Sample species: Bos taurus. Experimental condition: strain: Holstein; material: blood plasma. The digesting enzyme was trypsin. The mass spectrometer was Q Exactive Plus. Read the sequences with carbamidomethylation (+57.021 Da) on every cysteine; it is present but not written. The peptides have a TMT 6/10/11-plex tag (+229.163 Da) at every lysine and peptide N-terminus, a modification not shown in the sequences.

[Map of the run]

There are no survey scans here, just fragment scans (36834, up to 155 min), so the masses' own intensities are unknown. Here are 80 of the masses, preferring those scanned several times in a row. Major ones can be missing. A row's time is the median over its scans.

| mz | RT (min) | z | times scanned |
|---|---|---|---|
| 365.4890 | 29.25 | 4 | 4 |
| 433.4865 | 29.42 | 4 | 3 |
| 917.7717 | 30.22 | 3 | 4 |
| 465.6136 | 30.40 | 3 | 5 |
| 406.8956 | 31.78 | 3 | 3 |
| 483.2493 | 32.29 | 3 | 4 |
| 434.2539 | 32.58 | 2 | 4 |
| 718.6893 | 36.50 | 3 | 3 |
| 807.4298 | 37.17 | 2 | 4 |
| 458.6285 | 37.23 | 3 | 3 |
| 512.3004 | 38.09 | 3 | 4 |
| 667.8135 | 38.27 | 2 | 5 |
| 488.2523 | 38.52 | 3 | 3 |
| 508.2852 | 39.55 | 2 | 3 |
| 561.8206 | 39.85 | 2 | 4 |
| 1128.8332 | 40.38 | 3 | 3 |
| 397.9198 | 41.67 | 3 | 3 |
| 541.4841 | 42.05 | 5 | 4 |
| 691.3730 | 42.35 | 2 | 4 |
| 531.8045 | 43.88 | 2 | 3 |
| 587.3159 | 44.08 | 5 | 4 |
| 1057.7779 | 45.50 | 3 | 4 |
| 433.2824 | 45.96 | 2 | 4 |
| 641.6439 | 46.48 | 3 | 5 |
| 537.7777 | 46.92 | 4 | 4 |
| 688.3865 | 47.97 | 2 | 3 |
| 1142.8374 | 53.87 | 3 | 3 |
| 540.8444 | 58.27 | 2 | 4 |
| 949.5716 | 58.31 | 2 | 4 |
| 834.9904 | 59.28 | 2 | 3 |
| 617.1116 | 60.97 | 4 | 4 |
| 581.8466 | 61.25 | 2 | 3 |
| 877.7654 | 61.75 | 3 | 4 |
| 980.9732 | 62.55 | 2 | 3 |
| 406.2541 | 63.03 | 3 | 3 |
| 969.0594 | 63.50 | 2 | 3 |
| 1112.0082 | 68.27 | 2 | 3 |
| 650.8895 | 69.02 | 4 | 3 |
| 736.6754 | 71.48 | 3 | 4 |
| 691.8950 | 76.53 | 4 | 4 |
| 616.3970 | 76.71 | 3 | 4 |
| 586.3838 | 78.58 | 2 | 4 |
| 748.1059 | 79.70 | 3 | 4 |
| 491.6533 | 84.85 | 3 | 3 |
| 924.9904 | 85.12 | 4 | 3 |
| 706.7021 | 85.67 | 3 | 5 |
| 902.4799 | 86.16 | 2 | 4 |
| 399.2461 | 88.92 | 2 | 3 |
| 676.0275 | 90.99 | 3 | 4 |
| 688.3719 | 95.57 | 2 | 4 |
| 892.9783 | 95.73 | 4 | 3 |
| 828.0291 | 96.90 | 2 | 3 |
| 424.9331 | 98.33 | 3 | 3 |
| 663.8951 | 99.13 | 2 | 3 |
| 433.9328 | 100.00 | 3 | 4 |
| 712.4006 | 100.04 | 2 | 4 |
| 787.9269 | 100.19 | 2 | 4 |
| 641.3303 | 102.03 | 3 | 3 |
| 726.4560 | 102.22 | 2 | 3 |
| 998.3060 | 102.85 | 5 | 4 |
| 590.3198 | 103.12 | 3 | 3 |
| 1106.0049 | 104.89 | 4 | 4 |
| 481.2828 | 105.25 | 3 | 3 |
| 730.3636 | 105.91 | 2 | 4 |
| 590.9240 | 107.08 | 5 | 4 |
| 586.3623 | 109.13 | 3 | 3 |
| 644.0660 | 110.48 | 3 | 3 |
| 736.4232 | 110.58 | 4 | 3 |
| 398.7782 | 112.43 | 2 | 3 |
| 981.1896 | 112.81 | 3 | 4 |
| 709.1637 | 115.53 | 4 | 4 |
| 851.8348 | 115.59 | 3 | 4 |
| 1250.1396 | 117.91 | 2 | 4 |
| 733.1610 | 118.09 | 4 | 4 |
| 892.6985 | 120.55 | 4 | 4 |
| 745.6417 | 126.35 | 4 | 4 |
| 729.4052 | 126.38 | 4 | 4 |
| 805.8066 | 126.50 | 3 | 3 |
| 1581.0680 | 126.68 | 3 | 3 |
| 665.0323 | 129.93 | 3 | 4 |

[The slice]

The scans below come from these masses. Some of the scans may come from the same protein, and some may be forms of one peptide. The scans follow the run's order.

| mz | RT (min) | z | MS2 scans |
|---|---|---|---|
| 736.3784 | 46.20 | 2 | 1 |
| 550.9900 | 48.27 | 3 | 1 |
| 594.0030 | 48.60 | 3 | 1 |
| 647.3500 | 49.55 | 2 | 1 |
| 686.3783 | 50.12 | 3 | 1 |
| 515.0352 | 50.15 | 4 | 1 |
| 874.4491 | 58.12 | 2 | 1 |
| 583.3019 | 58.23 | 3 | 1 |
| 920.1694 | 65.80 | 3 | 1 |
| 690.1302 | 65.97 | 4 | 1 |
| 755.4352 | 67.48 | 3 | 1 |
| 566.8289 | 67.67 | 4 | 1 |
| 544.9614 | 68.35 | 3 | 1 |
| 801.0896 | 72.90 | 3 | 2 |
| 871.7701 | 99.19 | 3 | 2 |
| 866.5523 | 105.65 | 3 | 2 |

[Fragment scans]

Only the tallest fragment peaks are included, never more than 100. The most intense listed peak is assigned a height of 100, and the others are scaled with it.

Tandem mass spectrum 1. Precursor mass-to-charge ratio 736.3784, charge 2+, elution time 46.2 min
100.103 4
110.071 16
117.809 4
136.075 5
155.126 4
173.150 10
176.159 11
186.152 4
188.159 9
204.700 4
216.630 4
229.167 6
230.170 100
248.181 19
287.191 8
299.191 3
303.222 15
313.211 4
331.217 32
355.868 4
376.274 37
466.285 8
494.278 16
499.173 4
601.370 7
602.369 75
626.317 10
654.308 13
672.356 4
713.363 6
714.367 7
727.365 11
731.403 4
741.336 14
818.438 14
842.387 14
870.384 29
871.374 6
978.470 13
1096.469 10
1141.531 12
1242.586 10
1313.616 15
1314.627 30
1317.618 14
Candidate sequences: {"TYCSEPEK": 0.99}
Fragment ions: 136.075 = immonium Y | 230.170 = cleaved tag | 303.222 = a1 | 331.217 = b1 | 376.274 = y1 | 466.285 = a2 | 494.278 = b2 | 602.369 = y3 | 626.317 = a3 | 654.308 = b3 | 727.365 = prec-H2O++ | 731.403 = y4 | 741.336 = b4 | 818.438 = y5 | 842.387 = a5 | 870.384 = b5 | 978.470 = y6 | 1096.469 = b7 | 1141.531 = y7

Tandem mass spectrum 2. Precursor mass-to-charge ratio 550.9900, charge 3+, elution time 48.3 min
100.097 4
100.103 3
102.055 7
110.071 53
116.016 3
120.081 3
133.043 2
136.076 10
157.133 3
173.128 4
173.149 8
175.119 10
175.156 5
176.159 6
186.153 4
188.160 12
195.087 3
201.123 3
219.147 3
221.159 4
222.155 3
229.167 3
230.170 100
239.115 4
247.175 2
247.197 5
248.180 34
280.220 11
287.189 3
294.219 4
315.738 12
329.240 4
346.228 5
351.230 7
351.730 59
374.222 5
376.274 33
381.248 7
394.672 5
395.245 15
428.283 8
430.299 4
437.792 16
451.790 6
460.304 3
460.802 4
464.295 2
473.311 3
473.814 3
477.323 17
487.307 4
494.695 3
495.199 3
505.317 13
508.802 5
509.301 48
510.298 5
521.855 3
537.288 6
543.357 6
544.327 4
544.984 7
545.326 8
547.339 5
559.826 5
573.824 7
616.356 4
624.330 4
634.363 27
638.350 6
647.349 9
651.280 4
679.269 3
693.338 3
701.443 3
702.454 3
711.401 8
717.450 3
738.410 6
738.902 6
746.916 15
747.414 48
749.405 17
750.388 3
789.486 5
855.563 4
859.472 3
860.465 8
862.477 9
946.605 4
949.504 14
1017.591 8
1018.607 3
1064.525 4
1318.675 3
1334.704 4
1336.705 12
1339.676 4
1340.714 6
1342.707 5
Candidate sequences: {"KDSLDEEK": 0.99}
Fragment ions: 102.055 = immonium E | 230.170 = cleaved tag | 294.219 = b1++ | 351.730 = b2++ | 376.274 = y1 | 395.245 = b3++ | 451.790 = b4++ | 487.307 = y2-H2O | 505.317 = y2 | 509.301 = b5++ | 544.984 = prec-H2O+++ | 573.824 = b6++ | 616.356 = y3-H2O | 634.363 = y3 | 638.350 = b7++ | 702.454 = b2 | 789.486 = b3 | 862.477 = y5 | 949.504 = y6 | 1017.591 = b5 | 1064.525 = y7

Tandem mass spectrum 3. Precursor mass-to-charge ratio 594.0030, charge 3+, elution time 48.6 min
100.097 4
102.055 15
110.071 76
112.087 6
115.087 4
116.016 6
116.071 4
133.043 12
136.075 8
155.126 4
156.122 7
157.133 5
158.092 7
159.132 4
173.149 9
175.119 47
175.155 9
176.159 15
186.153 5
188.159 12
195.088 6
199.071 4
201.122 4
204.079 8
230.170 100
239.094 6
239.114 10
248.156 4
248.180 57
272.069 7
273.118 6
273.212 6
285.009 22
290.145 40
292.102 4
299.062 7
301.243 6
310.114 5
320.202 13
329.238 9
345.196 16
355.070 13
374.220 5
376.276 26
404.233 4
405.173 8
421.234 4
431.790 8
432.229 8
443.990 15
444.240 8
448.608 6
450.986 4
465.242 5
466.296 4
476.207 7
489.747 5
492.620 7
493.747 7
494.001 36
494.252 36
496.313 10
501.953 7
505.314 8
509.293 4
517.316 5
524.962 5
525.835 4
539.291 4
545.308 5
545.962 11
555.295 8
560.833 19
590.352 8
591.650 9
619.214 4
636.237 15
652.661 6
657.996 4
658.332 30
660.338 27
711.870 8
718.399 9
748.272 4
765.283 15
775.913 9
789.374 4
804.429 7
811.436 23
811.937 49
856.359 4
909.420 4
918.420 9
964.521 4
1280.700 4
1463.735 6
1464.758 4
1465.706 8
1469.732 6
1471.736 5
Candidate sequences: {"DSLDEEKEK": 0.90}
Fragment ions: 102.055 = immonium E | 230.170 = cleaved tag | 345.196 = b1 | 376.276 = y1 | 404.233 = a2 | 431.790 = y3++ | 432.229 = b2 | 496.313 = y4++ | 505.314 = y2 | 517.316 = a3 | 545.308 = b3 | 560.833 = y5++ | 660.338 = b4 | 718.399 = y8++ | 789.374 = b5 | 918.420 = b6

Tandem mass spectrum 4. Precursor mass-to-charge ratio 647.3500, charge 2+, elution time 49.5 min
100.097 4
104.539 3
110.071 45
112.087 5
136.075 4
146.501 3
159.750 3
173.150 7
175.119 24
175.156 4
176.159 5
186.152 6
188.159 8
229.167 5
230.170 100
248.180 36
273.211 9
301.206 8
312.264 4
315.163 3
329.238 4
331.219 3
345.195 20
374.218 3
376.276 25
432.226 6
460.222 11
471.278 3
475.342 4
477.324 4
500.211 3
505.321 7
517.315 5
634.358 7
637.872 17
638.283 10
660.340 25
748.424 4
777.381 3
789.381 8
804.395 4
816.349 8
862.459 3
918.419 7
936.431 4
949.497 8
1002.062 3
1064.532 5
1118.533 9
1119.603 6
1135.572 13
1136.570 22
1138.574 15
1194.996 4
Relative to scan 2, the neutral mass is about 357.26 Da lighter. Recurring here: that scan's y1, y2, y3, y5 and y6. Shifted by that mass: that scan's b2 to 345.195 (b1 here), b3 to 432.226 (b2 here), b5 to 660.340 (b4 here).
Candidate sequences: {"DSLDEEK": 0.95}
Fragment ions: 230.170 = cleaved tag | 345.195 = b1 | 376.276 = y1 | 432.226 = b2 | 505.321 = y2 | 517.315 = a3 | 634.358 = y3 | 660.340 = b4 | 789.381 = b5 | 862.459 = y5 | 918.419 = b6 | 949.497 = y6

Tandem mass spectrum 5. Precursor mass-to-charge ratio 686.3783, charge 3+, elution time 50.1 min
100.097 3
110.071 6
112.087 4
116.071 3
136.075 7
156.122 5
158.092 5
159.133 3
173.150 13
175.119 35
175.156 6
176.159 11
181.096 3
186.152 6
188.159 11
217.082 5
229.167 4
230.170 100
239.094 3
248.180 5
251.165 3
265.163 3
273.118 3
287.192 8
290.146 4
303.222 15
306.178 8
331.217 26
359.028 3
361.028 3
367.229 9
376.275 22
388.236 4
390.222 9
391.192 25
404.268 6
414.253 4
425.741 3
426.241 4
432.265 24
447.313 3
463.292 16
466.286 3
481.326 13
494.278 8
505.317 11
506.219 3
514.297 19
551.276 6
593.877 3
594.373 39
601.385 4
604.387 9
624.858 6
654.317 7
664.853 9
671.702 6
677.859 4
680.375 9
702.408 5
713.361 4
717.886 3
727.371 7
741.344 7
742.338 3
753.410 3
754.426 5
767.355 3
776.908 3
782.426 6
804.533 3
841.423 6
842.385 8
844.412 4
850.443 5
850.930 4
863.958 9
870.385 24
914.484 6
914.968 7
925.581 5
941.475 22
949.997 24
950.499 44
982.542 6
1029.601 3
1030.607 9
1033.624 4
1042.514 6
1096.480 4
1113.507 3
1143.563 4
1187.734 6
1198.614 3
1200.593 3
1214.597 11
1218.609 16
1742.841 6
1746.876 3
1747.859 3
Against scan 1, the neutral mass is about 585.37 Da heavier. Shared peaks include that scan's b1, b2, b3, b4, b5, b7 and y1. Moved by the same mass: scan 1's y3 to 1187.734 (y6 here).
Candidate sequences: {"TYCSEPEKVEK": 0.99}
Fragment ions: 136.075 = immonium Y | 230.170 = cleaved tag | 303.222 = a1 | 331.217 = b1 | 376.275 = y1 | 466.286 = a2 | 481.326 = y4++ | 494.278 = b2 | 505.317 = y2 | 594.373 = y6++ | 604.387 = y3 | 654.317 = b3 | 680.375 = prec-H2O+++ | 702.408 = y8++ | 727.371 = b8++ | 741.344 = b4 | 776.908 = b9++ | 782.426 = y9++ | 841.423 = b10++ | 842.385 = a5 | 863.958 = y10++ | 870.385 = b5 | 1096.480 = b7 | 1187.734 = y6
Probably co-isolated: TTPPQLDTDR, 2+, precursor 686.87. Ions: 175.119 = y1 | 290.146 = y2 | 391.192 = y3 | 432.265 = b2 | 506.219 = y4 | 754.426 = b5 | 844.412 = y7 | 982.542 = b7 | 1042.514 = y9 | 1198.614 = b9

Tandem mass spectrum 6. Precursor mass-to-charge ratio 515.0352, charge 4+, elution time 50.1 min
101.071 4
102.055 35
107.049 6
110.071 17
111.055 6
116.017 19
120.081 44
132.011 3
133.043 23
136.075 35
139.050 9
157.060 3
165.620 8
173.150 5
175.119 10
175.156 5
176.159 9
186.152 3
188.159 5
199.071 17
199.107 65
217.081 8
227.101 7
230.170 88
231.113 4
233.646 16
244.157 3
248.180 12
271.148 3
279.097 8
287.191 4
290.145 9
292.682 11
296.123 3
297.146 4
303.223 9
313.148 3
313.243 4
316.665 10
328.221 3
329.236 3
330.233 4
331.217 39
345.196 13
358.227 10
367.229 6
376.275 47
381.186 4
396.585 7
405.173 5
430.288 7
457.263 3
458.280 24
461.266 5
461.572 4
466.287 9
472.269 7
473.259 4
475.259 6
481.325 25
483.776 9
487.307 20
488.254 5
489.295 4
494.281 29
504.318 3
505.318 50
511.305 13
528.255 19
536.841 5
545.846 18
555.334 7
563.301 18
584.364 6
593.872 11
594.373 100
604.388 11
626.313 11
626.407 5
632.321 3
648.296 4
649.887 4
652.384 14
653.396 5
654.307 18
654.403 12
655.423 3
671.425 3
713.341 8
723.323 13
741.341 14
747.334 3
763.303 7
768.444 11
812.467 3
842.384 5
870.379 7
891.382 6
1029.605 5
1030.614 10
Same neutral mass as scan 5, in a different charge state and at about the same time. The peaks in common include scan 5's b3, b4, b5, y1, y2, y3, y4++ and y6++.
Candidate sequences: {"TYCSEPEKVEK": 0.99}
Fragment ions: 102.055 = immonium E | 133.043 = immonium C(cam) | 136.075 = immonium Y | 230.170 = cleaved tag | 244.157 = y2-H2O++ | 303.223 = a1 | 331.217 = b1 | 376.275 = y1 | 396.585 = y6+++ | 466.287 = a2 | 481.325 = y4++ | 487.307 = y2-H2O | 494.281 = b2 | 505.318 = y2 | 536.841 = y5-H2O++ | 545.846 = y5++ | 584.364 = internal-PEK | 594.373 = y6++ | 604.388 = y3 | 626.313 = a3 | 649.887 = y7-H2O++ | 654.307 = b3 | 741.341 = b4 | 812.467 = internal-PEKVE | 870.379 = b5

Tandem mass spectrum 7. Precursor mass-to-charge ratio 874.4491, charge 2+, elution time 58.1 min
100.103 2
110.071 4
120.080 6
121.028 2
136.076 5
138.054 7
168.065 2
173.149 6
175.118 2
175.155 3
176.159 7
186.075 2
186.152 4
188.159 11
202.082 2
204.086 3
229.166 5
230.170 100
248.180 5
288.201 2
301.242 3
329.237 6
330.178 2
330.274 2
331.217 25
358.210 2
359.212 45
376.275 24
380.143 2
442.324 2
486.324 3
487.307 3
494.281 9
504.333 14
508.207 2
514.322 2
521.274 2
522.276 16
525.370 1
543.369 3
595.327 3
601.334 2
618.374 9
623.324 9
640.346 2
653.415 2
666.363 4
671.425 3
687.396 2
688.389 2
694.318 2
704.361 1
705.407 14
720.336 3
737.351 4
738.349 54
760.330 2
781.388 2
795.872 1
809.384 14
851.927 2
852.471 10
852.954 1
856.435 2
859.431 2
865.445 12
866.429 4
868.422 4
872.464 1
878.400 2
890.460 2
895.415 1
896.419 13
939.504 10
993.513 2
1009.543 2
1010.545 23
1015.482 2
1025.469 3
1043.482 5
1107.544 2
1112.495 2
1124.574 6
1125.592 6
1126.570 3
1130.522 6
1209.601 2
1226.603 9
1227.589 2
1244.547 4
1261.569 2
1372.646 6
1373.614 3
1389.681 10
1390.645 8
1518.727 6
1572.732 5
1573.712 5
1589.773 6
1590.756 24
Candidate sequences: {"EYTDASFSNQK": 0.99}
Fragment ions: 120.080 = immonium F | 136.076 = immonium Y | 202.082 = internal-SN | 230.170 = cleaved tag | 331.217 = a1 | 359.212 = b1 | 376.275 = y1 | 380.143 = internal-YTD | 486.324 = y2-H2O | 487.307 = y2-NH3 | 494.281 = a2 | 504.333 = y2 | 522.276 = b2 | 595.327 = a3 | 618.374 = y3 | 623.324 = b3 | 687.396 = y4-H2O | 688.389 = y4-NH3 | 705.407 = y4 | 720.336 = b4-H2O | 738.349 = b4 | 781.388 = a5 | 809.384 = b5 | 852.471 = y5 | 865.445 = prec-H2O++ | 868.422 = a6 | 878.400 = b6-H2O | 896.419 = b6 | 939.504 = y6 | 993.513 = y7-NH3 | 1010.545 = y7 | 1025.469 = b7-H2O | 1043.482 = b7 | 1107.544 = y8-H2O | 1112.495 = b8-H2O | 1130.522 = b8 | 1209.601 = y9-NH3 | 1226.603 = y9 | 1244.547 = b9 | 1389.681 = y10

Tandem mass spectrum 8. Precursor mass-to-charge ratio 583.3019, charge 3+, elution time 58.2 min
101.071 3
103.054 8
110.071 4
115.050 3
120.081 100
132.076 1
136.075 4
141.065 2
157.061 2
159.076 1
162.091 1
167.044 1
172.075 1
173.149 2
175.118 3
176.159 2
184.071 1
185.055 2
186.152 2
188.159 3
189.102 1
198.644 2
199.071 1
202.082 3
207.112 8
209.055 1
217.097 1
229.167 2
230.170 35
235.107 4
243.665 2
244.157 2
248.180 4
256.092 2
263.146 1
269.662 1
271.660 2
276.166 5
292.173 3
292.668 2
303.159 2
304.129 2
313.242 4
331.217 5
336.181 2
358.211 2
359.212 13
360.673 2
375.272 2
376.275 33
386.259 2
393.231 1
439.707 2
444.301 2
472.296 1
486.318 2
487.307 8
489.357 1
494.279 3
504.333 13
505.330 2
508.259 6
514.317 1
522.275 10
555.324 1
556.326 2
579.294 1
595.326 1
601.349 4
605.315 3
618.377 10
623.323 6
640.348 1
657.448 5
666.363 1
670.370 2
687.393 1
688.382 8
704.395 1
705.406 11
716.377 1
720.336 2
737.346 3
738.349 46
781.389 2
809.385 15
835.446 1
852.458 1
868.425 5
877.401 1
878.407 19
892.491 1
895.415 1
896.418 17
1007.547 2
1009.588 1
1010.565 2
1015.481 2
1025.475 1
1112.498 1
Same neutral mass as scan 7, at another charge and at about the same time. The peaks in common include scan 7's b3, b4, b5, b6, y1, y2, y3 and y4.
Candidate sequences: {"EYTDASFSNQK": 0.99}
Fragment ions: 101.071 = immonium Q | 120.081 = immonium F | 136.075 = immonium Y | 141.065 = internal-AS-H2O | 159.076 = internal-AS | 184.071 = internal-SN-H2O | 202.082 = internal-SN | 207.112 = internal-SF-CO | 217.097 = internal-SF-H2O | 230.170 = cleaved tag | 235.107 = internal-SF | 244.157 = y2-NH3++ | 331.217 = a1 | 359.212 = b1 | 376.275 = y1 | 487.307 = y2-NH3 | 494.279 = a2 | 504.333 = y2 | 522.275 = b2 | 595.326 = a3 | 601.349 = y3-NH3 | 605.315 = b3-H2O | 618.377 = y3 | 623.323 = b3 | 687.393 = y4-H2O | 688.382 = y4-NH3 | 705.406 = y4 | 720.336 = b4-H2O | 738.349 = b4 | 781.389 = a5 | 809.385 = b5 | 835.446 = y5-NH3 | 868.425 = a6 | 878.407 = b6-H2O | 896.418 = b6 | 1025.475 = b7-H2O | 1112.498 = b8-H2O

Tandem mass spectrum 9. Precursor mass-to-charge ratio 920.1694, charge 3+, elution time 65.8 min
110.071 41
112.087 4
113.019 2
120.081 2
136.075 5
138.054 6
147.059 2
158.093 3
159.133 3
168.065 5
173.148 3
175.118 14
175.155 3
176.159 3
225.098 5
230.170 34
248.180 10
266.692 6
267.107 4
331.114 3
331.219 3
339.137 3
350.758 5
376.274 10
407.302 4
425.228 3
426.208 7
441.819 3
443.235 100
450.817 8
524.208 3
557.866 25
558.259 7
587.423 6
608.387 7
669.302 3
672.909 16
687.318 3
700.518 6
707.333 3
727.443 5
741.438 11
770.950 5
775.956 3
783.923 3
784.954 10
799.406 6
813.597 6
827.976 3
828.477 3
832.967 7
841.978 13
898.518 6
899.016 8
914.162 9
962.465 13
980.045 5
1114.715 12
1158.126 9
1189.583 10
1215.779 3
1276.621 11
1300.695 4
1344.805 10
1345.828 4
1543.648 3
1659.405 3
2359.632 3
Candidate sequences: {"KLISVDTEHSNIYLQN(deam)GPNR selected as M+1": 0.90}
Fragment ions: 110.071 = immonium H | 112.087 = immonium R-NH3 | 136.075 = immonium Y | 158.093 = y1-NH3 | 175.118 = y1 | 225.098 = internal-HS | 230.170 = cleaved tag | 267.107 = internal-EH | 339.137 = internal-HSN | 350.758 = b2++ | 407.302 = b3++ | 426.208 = y4-NH3 | 441.819 = b4-H2O++ | 443.235 = y4 | 450.817 = b4++ | 557.866 = b6++ | 558.259 = y5 | 587.423 = b1 | 608.387 = b7++ | 669.302 = y6-NH3 | 672.909 = b8++ | 700.518 = b2 | 741.438 = b9++ | 775.956 = b10-H2O++ | 784.954 = b10++ | 799.406 = y7 | 813.597 = b3 | 832.967 = b11-H2O++ | 841.978 = b11++ | 898.518 = b12++ | 899.016 = b12++ isotope | 914.162 = prec-NH3+++ | 962.465 = y8 | 980.045 = b13++ | 1114.715 = b6 | 1158.126 = b16++ | 1189.583 = y10 | 1215.779 = b7 | 1276.621 = y11 | 1344.805 = b8

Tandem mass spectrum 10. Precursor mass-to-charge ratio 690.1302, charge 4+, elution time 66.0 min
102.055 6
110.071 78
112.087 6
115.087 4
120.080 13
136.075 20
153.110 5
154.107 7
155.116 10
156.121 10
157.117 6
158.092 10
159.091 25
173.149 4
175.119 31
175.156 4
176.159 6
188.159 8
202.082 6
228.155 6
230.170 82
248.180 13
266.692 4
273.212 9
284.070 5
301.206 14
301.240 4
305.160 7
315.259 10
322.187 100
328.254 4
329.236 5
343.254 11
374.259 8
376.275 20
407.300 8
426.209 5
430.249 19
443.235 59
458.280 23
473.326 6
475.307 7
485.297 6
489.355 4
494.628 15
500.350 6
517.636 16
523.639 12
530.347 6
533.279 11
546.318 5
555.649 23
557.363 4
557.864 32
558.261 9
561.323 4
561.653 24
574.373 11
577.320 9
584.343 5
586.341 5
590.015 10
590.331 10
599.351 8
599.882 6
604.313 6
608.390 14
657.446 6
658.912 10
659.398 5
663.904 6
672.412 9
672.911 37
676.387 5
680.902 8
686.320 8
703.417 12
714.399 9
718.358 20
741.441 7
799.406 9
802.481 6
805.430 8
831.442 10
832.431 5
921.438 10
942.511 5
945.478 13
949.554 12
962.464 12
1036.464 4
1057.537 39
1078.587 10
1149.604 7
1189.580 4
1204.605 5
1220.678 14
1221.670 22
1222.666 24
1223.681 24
Candidate sequences: {"KLISVDTEHSNIYLQN(deam)GPNR": 0.99}
Fragment ions: 102.055 = immonium E | 110.071 = immonium H | 112.087 = immonium R-NH3 | 136.075 = immonium Y | 158.092 = y1-NH3 | 175.119 = y1 | 230.170 = cleaved tag | 407.300 = b3++ | 426.209 = y4-NH3 | 443.235 = y4 | 494.628 = b9+++ | 500.350 = b5++ | 523.639 = b10+++ | 557.864 = b6++ | 558.261 = y5 | 561.653 = b11+++ | 599.351 = b12+++ | 599.882 = b7-NH3++ | 608.390 = b7++ | 663.904 = b8-H2O++ | 672.911 = b8++ | 686.320 = y6 | 741.441 = b9++ | 799.406 = y7 | 962.464 = y8 | 1149.604 = b16-NH3++ | 1189.580 = y10

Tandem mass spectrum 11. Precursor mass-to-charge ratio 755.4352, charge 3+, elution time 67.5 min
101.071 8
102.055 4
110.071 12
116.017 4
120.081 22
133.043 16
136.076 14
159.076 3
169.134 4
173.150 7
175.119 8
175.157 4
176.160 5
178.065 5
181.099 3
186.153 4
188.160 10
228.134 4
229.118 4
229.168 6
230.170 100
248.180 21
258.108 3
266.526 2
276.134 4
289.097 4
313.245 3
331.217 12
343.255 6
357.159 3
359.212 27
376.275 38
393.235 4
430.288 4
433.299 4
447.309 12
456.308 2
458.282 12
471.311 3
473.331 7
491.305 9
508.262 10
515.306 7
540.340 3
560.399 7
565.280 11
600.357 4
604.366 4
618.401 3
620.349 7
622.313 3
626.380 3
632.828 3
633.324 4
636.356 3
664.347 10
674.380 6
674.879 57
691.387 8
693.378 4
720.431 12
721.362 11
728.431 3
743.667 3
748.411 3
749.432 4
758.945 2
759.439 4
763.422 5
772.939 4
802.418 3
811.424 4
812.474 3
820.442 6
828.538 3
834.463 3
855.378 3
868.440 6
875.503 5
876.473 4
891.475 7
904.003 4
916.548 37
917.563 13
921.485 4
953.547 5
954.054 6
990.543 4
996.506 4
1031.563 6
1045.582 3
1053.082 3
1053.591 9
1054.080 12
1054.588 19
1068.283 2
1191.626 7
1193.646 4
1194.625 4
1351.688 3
Candidate sequences: {"EVGPTYKDPVCLAK": 0.99}
Fragment ions: 102.055 = immonium E | 133.043 = immonium C(cam) | 136.076 = immonium Y | 230.170 = cleaved tag | 331.217 = a1 | 357.159 = internal-PVC | 359.212 = b1 | 376.275 = y1 | 430.288 = a2 | 447.309 = y2 | 458.282 = b2 | 515.306 = b3 | 560.399 = y3 | 636.356 = internal-YKD | 674.879 = b8++ | 720.431 = y4 | 749.432 = prec-H2O+++ | 772.939 = b10++ | 875.503 = y11++ | 876.473 = b6 | 904.003 = y12++ | 916.548 = y6 | 953.547 = y13++ | 954.054 = y13++ isotope | 1031.563 = y7

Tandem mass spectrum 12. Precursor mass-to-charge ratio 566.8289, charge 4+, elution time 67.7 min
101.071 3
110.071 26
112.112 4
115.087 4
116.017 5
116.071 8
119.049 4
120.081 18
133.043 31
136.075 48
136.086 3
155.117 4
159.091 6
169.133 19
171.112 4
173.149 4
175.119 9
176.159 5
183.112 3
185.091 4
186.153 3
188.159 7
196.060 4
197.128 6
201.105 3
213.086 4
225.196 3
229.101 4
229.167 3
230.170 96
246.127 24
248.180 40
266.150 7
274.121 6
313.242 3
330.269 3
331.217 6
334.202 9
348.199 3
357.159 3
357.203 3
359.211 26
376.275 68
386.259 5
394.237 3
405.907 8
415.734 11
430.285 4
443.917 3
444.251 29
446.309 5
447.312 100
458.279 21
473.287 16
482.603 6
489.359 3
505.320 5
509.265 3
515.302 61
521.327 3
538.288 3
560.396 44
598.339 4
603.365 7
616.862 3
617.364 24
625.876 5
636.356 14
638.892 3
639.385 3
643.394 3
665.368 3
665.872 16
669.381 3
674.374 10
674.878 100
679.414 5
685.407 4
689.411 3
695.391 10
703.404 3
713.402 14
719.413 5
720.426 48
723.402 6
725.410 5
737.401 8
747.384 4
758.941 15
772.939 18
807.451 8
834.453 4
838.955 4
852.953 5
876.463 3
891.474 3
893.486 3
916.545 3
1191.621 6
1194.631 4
Same neutral mass as scan 11, at another charge and at about the same time. Shared peaks include that scan's b6, b8++, b10++, y1, y2, y3, y4 and y6.
Candidate sequences: {"EVGPTYKDPVCLAK": 0.99}
Fragment ions: 133.043 = immonium C(cam) | 136.075 = immonium Y | 169.133 = internal-PV-CO | 185.091 = internal-DP-CO | 197.128 = internal-PV | 213.086 = internal-DP | 230.170 = cleaved tag | 246.127 = internal-CL-CO | 274.121 = internal-CL | 331.217 = a1 | 357.159 = internal-PVC | 359.211 = b1 | 376.275 = y1 | 430.285 = a2 | 447.312 = y2 | 458.279 = b2 | 473.287 = internal-KD | 515.302 = b3 | 521.327 = internal-YK | 560.396 = y3 | 617.364 = b7++ | 636.356 = internal-YKD | 665.872 = b8-H2O++ | 674.878 = b8++ | 685.407 = a5 | 695.391 = b5-H2O | 703.404 = y4-NH3 | 713.402 = b5 | 720.426 = y4 | 723.402 = b9++ | 737.401 = internal-TYKD | 772.939 = b10++ | 834.453 = internal-PTYKD | 852.953 = b11++ | 876.463 = b6 | 916.545 = y6

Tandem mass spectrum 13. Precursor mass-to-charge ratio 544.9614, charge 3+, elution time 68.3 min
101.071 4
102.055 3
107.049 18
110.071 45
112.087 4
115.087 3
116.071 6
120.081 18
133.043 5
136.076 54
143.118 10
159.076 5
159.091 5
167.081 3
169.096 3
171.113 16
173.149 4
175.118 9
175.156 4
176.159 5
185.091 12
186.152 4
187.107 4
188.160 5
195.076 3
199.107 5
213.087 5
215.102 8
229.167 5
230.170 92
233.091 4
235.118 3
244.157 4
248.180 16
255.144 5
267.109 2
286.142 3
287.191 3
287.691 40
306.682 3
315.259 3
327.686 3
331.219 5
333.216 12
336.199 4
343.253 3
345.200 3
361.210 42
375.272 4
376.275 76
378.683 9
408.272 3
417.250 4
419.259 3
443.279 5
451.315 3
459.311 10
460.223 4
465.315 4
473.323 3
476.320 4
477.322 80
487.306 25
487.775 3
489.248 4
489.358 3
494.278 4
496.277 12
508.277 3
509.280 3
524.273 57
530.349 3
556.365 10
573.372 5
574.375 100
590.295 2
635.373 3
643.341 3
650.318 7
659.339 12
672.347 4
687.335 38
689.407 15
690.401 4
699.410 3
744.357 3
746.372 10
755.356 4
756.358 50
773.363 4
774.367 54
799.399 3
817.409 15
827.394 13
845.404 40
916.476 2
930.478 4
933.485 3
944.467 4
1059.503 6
Candidate sequences: {"MYYSAVDPTK": 0.99}
Fragment ions: 136.076 = immonium Y | 143.118 = internal-AV-CO | 159.076 = internal-SA | 171.113 = internal-AV | 185.091 = internal-DP-CO | 187.107 = internal-VD-CO | 199.107 = internal-PT | 213.087 = internal-DP | 215.102 = internal-VD | 230.170 = cleaved tag | 287.691 = y3++ | 333.216 = a1 | 336.199 = y4-H2O++ | 345.200 = y4++ | 361.210 = b1 | 376.275 = y1 | 459.311 = y2-H2O | 477.322 = y2 | 496.277 = a2 | 524.273 = b2 | 556.365 = y3-H2O | 574.375 = y3 | 659.339 = a3 | 687.335 = b3 | 689.407 = y4 | 746.372 = a4 | 756.358 = b4-H2O | 774.367 = b4 | 817.409 = a5 | 827.394 = b5-H2O | 845.404 = b5 | 916.476 = a6 | 944.467 = b6 | 1059.503 = b7

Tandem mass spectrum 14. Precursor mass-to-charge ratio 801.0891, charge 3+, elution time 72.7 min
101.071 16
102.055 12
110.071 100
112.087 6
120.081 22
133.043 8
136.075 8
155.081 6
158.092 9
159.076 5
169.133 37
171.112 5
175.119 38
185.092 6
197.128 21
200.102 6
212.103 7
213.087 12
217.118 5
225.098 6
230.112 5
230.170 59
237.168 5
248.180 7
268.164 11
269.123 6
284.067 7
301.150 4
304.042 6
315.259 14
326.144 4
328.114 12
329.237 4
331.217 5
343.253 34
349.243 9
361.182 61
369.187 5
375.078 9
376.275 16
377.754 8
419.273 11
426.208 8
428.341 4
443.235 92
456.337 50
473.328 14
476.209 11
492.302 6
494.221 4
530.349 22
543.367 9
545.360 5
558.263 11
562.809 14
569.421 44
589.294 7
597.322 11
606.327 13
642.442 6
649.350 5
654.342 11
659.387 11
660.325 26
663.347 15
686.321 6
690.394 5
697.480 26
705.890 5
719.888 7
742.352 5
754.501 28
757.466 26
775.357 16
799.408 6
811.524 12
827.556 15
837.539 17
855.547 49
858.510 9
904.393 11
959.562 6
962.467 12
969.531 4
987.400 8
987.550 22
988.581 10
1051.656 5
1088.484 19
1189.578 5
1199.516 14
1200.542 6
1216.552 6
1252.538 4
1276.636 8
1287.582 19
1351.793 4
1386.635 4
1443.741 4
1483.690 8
Candidate sequences: {"LISVDTEHSNIYLQN(deam)GPNR selected as M+1": 0.90}
Fragment ions: 101.071 = immonium Q | 102.055 = immonium E | 110.071 = immonium H | 112.087 = immonium R-NH3 | 136.075 = immonium Y | 158.092 = y1-NH3 | 175.119 = y1 | 230.170 = cleaved tag | 269.123 = internal-GPN | 315.259 = a1 | 343.253 = b1 | 369.187 = y3-NH3 | 426.208 = y4-NH3 | 428.341 = a2 | 443.235 = y4 | 456.337 = b2 | 543.367 = b3 | 558.263 = y5 | 562.809 = b8++ | 597.322 = b9-H2O++ | 606.327 = b9++ | 642.442 = b4 | 654.342 = b10-H2O++ | 663.347 = b10++ | 686.321 = y6 | 719.888 = b11++ | 757.466 = b5 | 799.408 = y7 | 858.510 = b6 | 959.562 = a7 | 962.467 = y8 | 987.550 = b7 | 1276.636 = y11

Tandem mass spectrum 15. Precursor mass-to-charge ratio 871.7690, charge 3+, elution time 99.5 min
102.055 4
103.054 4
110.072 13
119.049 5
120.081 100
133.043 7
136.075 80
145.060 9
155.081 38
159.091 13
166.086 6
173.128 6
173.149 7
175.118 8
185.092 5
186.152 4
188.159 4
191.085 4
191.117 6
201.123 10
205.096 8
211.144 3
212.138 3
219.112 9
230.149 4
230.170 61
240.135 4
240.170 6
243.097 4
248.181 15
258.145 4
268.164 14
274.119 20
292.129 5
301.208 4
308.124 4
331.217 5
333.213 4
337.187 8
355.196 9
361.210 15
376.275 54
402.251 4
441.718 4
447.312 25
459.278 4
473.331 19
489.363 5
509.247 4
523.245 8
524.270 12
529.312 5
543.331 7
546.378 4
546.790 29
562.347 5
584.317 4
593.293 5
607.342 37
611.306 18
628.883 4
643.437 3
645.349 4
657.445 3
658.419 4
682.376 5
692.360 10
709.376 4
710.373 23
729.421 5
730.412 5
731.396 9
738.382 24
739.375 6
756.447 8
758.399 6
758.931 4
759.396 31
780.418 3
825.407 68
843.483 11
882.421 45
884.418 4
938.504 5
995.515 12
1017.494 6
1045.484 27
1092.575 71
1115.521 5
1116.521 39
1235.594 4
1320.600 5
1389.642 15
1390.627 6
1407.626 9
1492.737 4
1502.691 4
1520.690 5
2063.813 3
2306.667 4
Candidate sequences: {"MYSVN(deam)GYAFGSLPGLSMCAK selected as M+1": 0.90}
Fragment ions: 120.081 = immonium F | 133.043 = immonium C(cam) | 136.075 = immonium Y | 145.060 = internal-GS | 155.081 = internal-PG | 173.128 = internal-SL-CO | 191.117 = internal-AF-CO | 201.123 = internal-SL | 205.096 = internal-FG | 211.144 = internal-LP | 219.112 = internal-AF | 230.170 = cleaved tag | 240.135 = internal-GSL-H2O | 258.145 = internal-GSL | 268.164 = internal-LPG | 292.129 = internal-GYA | 333.213 = a1 | 355.196 = internal-GSLP | 361.210 = b1 | 376.275 = y1 | 447.312 = y2 | 524.270 = b2 | 546.790 = y8++ | 593.293 = b3-H2O | 607.342 = y3 | 611.306 = b3 | 682.376 = a4 | 692.360 = b4-H2O | 710.373 = b4 | 738.382 = y4 | 825.407 = b5 | 882.421 = b6 | 938.504 = y6 | 995.515 = y7 | 1017.494 = a7 | 1045.484 = b7 | 1092.575 = y8 | 1116.521 = b8 | 1320.600 = b10 | 1389.642 = b11-H2O | 1390.627 = b11-NH3

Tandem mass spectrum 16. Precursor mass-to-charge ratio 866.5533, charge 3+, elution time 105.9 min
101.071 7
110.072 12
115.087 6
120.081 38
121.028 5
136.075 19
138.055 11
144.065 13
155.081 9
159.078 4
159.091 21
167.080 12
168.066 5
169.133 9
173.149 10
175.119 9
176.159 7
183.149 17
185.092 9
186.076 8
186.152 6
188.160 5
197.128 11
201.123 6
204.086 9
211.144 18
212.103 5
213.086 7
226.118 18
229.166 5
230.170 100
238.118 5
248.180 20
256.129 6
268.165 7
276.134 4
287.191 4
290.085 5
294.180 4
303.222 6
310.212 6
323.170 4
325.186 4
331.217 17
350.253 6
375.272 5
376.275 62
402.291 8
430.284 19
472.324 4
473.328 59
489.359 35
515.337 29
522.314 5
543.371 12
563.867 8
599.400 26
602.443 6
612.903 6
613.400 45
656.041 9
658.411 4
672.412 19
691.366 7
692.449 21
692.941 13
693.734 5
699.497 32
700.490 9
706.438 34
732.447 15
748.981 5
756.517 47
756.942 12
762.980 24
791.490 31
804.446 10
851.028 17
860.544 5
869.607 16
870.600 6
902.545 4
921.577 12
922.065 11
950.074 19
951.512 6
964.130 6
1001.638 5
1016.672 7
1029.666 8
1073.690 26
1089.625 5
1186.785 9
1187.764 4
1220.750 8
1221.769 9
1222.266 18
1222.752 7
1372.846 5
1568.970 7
Candidate sequences: {"TVIEKPVWLGFLGPIIK": 0.99}
Fragment ions: 120.081 = immonium F | 155.081 = internal-GP | 159.091 = immonium W | 169.133 = internal-PV-CO | 183.149 = internal-PI-CO | 197.128 = internal-PV | 211.144 = internal-PI | 230.170 = cleaved tag | 268.165 = internal-LGP | 303.222 = a1 | 331.217 = b1 | 350.253 = y4++ | 376.275 = y1 | 402.291 = a2 | 430.284 = b2 | 472.324 = y2-NH3 | 489.359 = y2 | 515.337 = b5++ | 543.371 = b3 | 563.867 = b6++ | 602.443 = y3 | 613.400 = b7++ | 672.412 = b4 | 699.497 = y4 | 706.438 = b8++ | 756.517 = y5 | 762.980 = b9++ | 791.490 = b10++ | 860.544 = prec-H2O+++ | 869.607 = y6 | 921.577 = b12++ | 950.074 = b13++ | 1016.672 = y7 | 1029.666 = b5 | 1073.690 = y8 | 1186.785 = y9 | 1372.846 = y10 | 1568.970 = y12

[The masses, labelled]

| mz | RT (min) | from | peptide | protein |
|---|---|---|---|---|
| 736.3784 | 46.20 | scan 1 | TYCSEPEK | ferroxidase (A0A3Q1NJB1) |
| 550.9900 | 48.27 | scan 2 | KDSLDEEK | ferroxidase (A0A3Q1NJB1) |
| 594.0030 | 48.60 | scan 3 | DSLDEEKEK | ferroxidase (A0A3Q1NJB1) |
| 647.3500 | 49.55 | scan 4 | DSLDEEK | ferroxidase (A0A3Q1NJB1) |
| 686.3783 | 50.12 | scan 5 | TYCSEPEKVEK | ferroxidase (A0A3Q1NJB1) |
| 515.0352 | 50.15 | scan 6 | TYCSEPEKVEK | ferroxidase (A0A3Q1NJB1) |
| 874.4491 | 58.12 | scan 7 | EYTDASFSNQK | ferroxidase (A0A3Q1NJB1) |
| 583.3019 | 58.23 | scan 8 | EYTDASFSNQK | ferroxidase (A0A3Q1NJB1) |
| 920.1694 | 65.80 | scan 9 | KLISVDTEHSNIYLQN(deam)GPNR selected as M+1 | ferroxidase (A0A3Q1NJB1) |
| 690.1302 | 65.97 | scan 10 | KLISVDTEHSNIYLQN(deam)GPNR | ferroxidase (A0A3Q1NJB1) |
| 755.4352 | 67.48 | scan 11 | EVGPTYKDPVCLAK | ferroxidase (A0A3Q1NJB1) |
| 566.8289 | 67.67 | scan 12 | EVGPTYKDPVCLAK | ferroxidase (A0A3Q1NJB1) |
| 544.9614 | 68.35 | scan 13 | MYYSAVDPTK | ferroxidase (A0A3Q1NJB1) |
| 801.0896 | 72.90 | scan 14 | LISVDTEHSNIYLQN(deam)GPNR selected as M+1 | ferroxidase (A0A3Q1NJB1) |
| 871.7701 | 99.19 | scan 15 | MYSVN(deam)GYAFGSLPGLSMCAK selected as M+1 | ferroxidase (A0A3Q1NJB1) |
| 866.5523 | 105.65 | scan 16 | TVIEKPVWLGFLGPIIK | ferroxidase (A0A3Q1NJB1) |

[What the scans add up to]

- Scans 1, 2, 3, 4, 5, 6, 7, 8, 9, 10, 11, 12, 13, 14, 15 and 16: 12 peptides of ferroxidase (CP, A0A3Q1NJB1). These scans cover residues 43-62, 82-98, 202-211, 238-248, 259-278, 426-436 and 519-542 of its 1060 residues.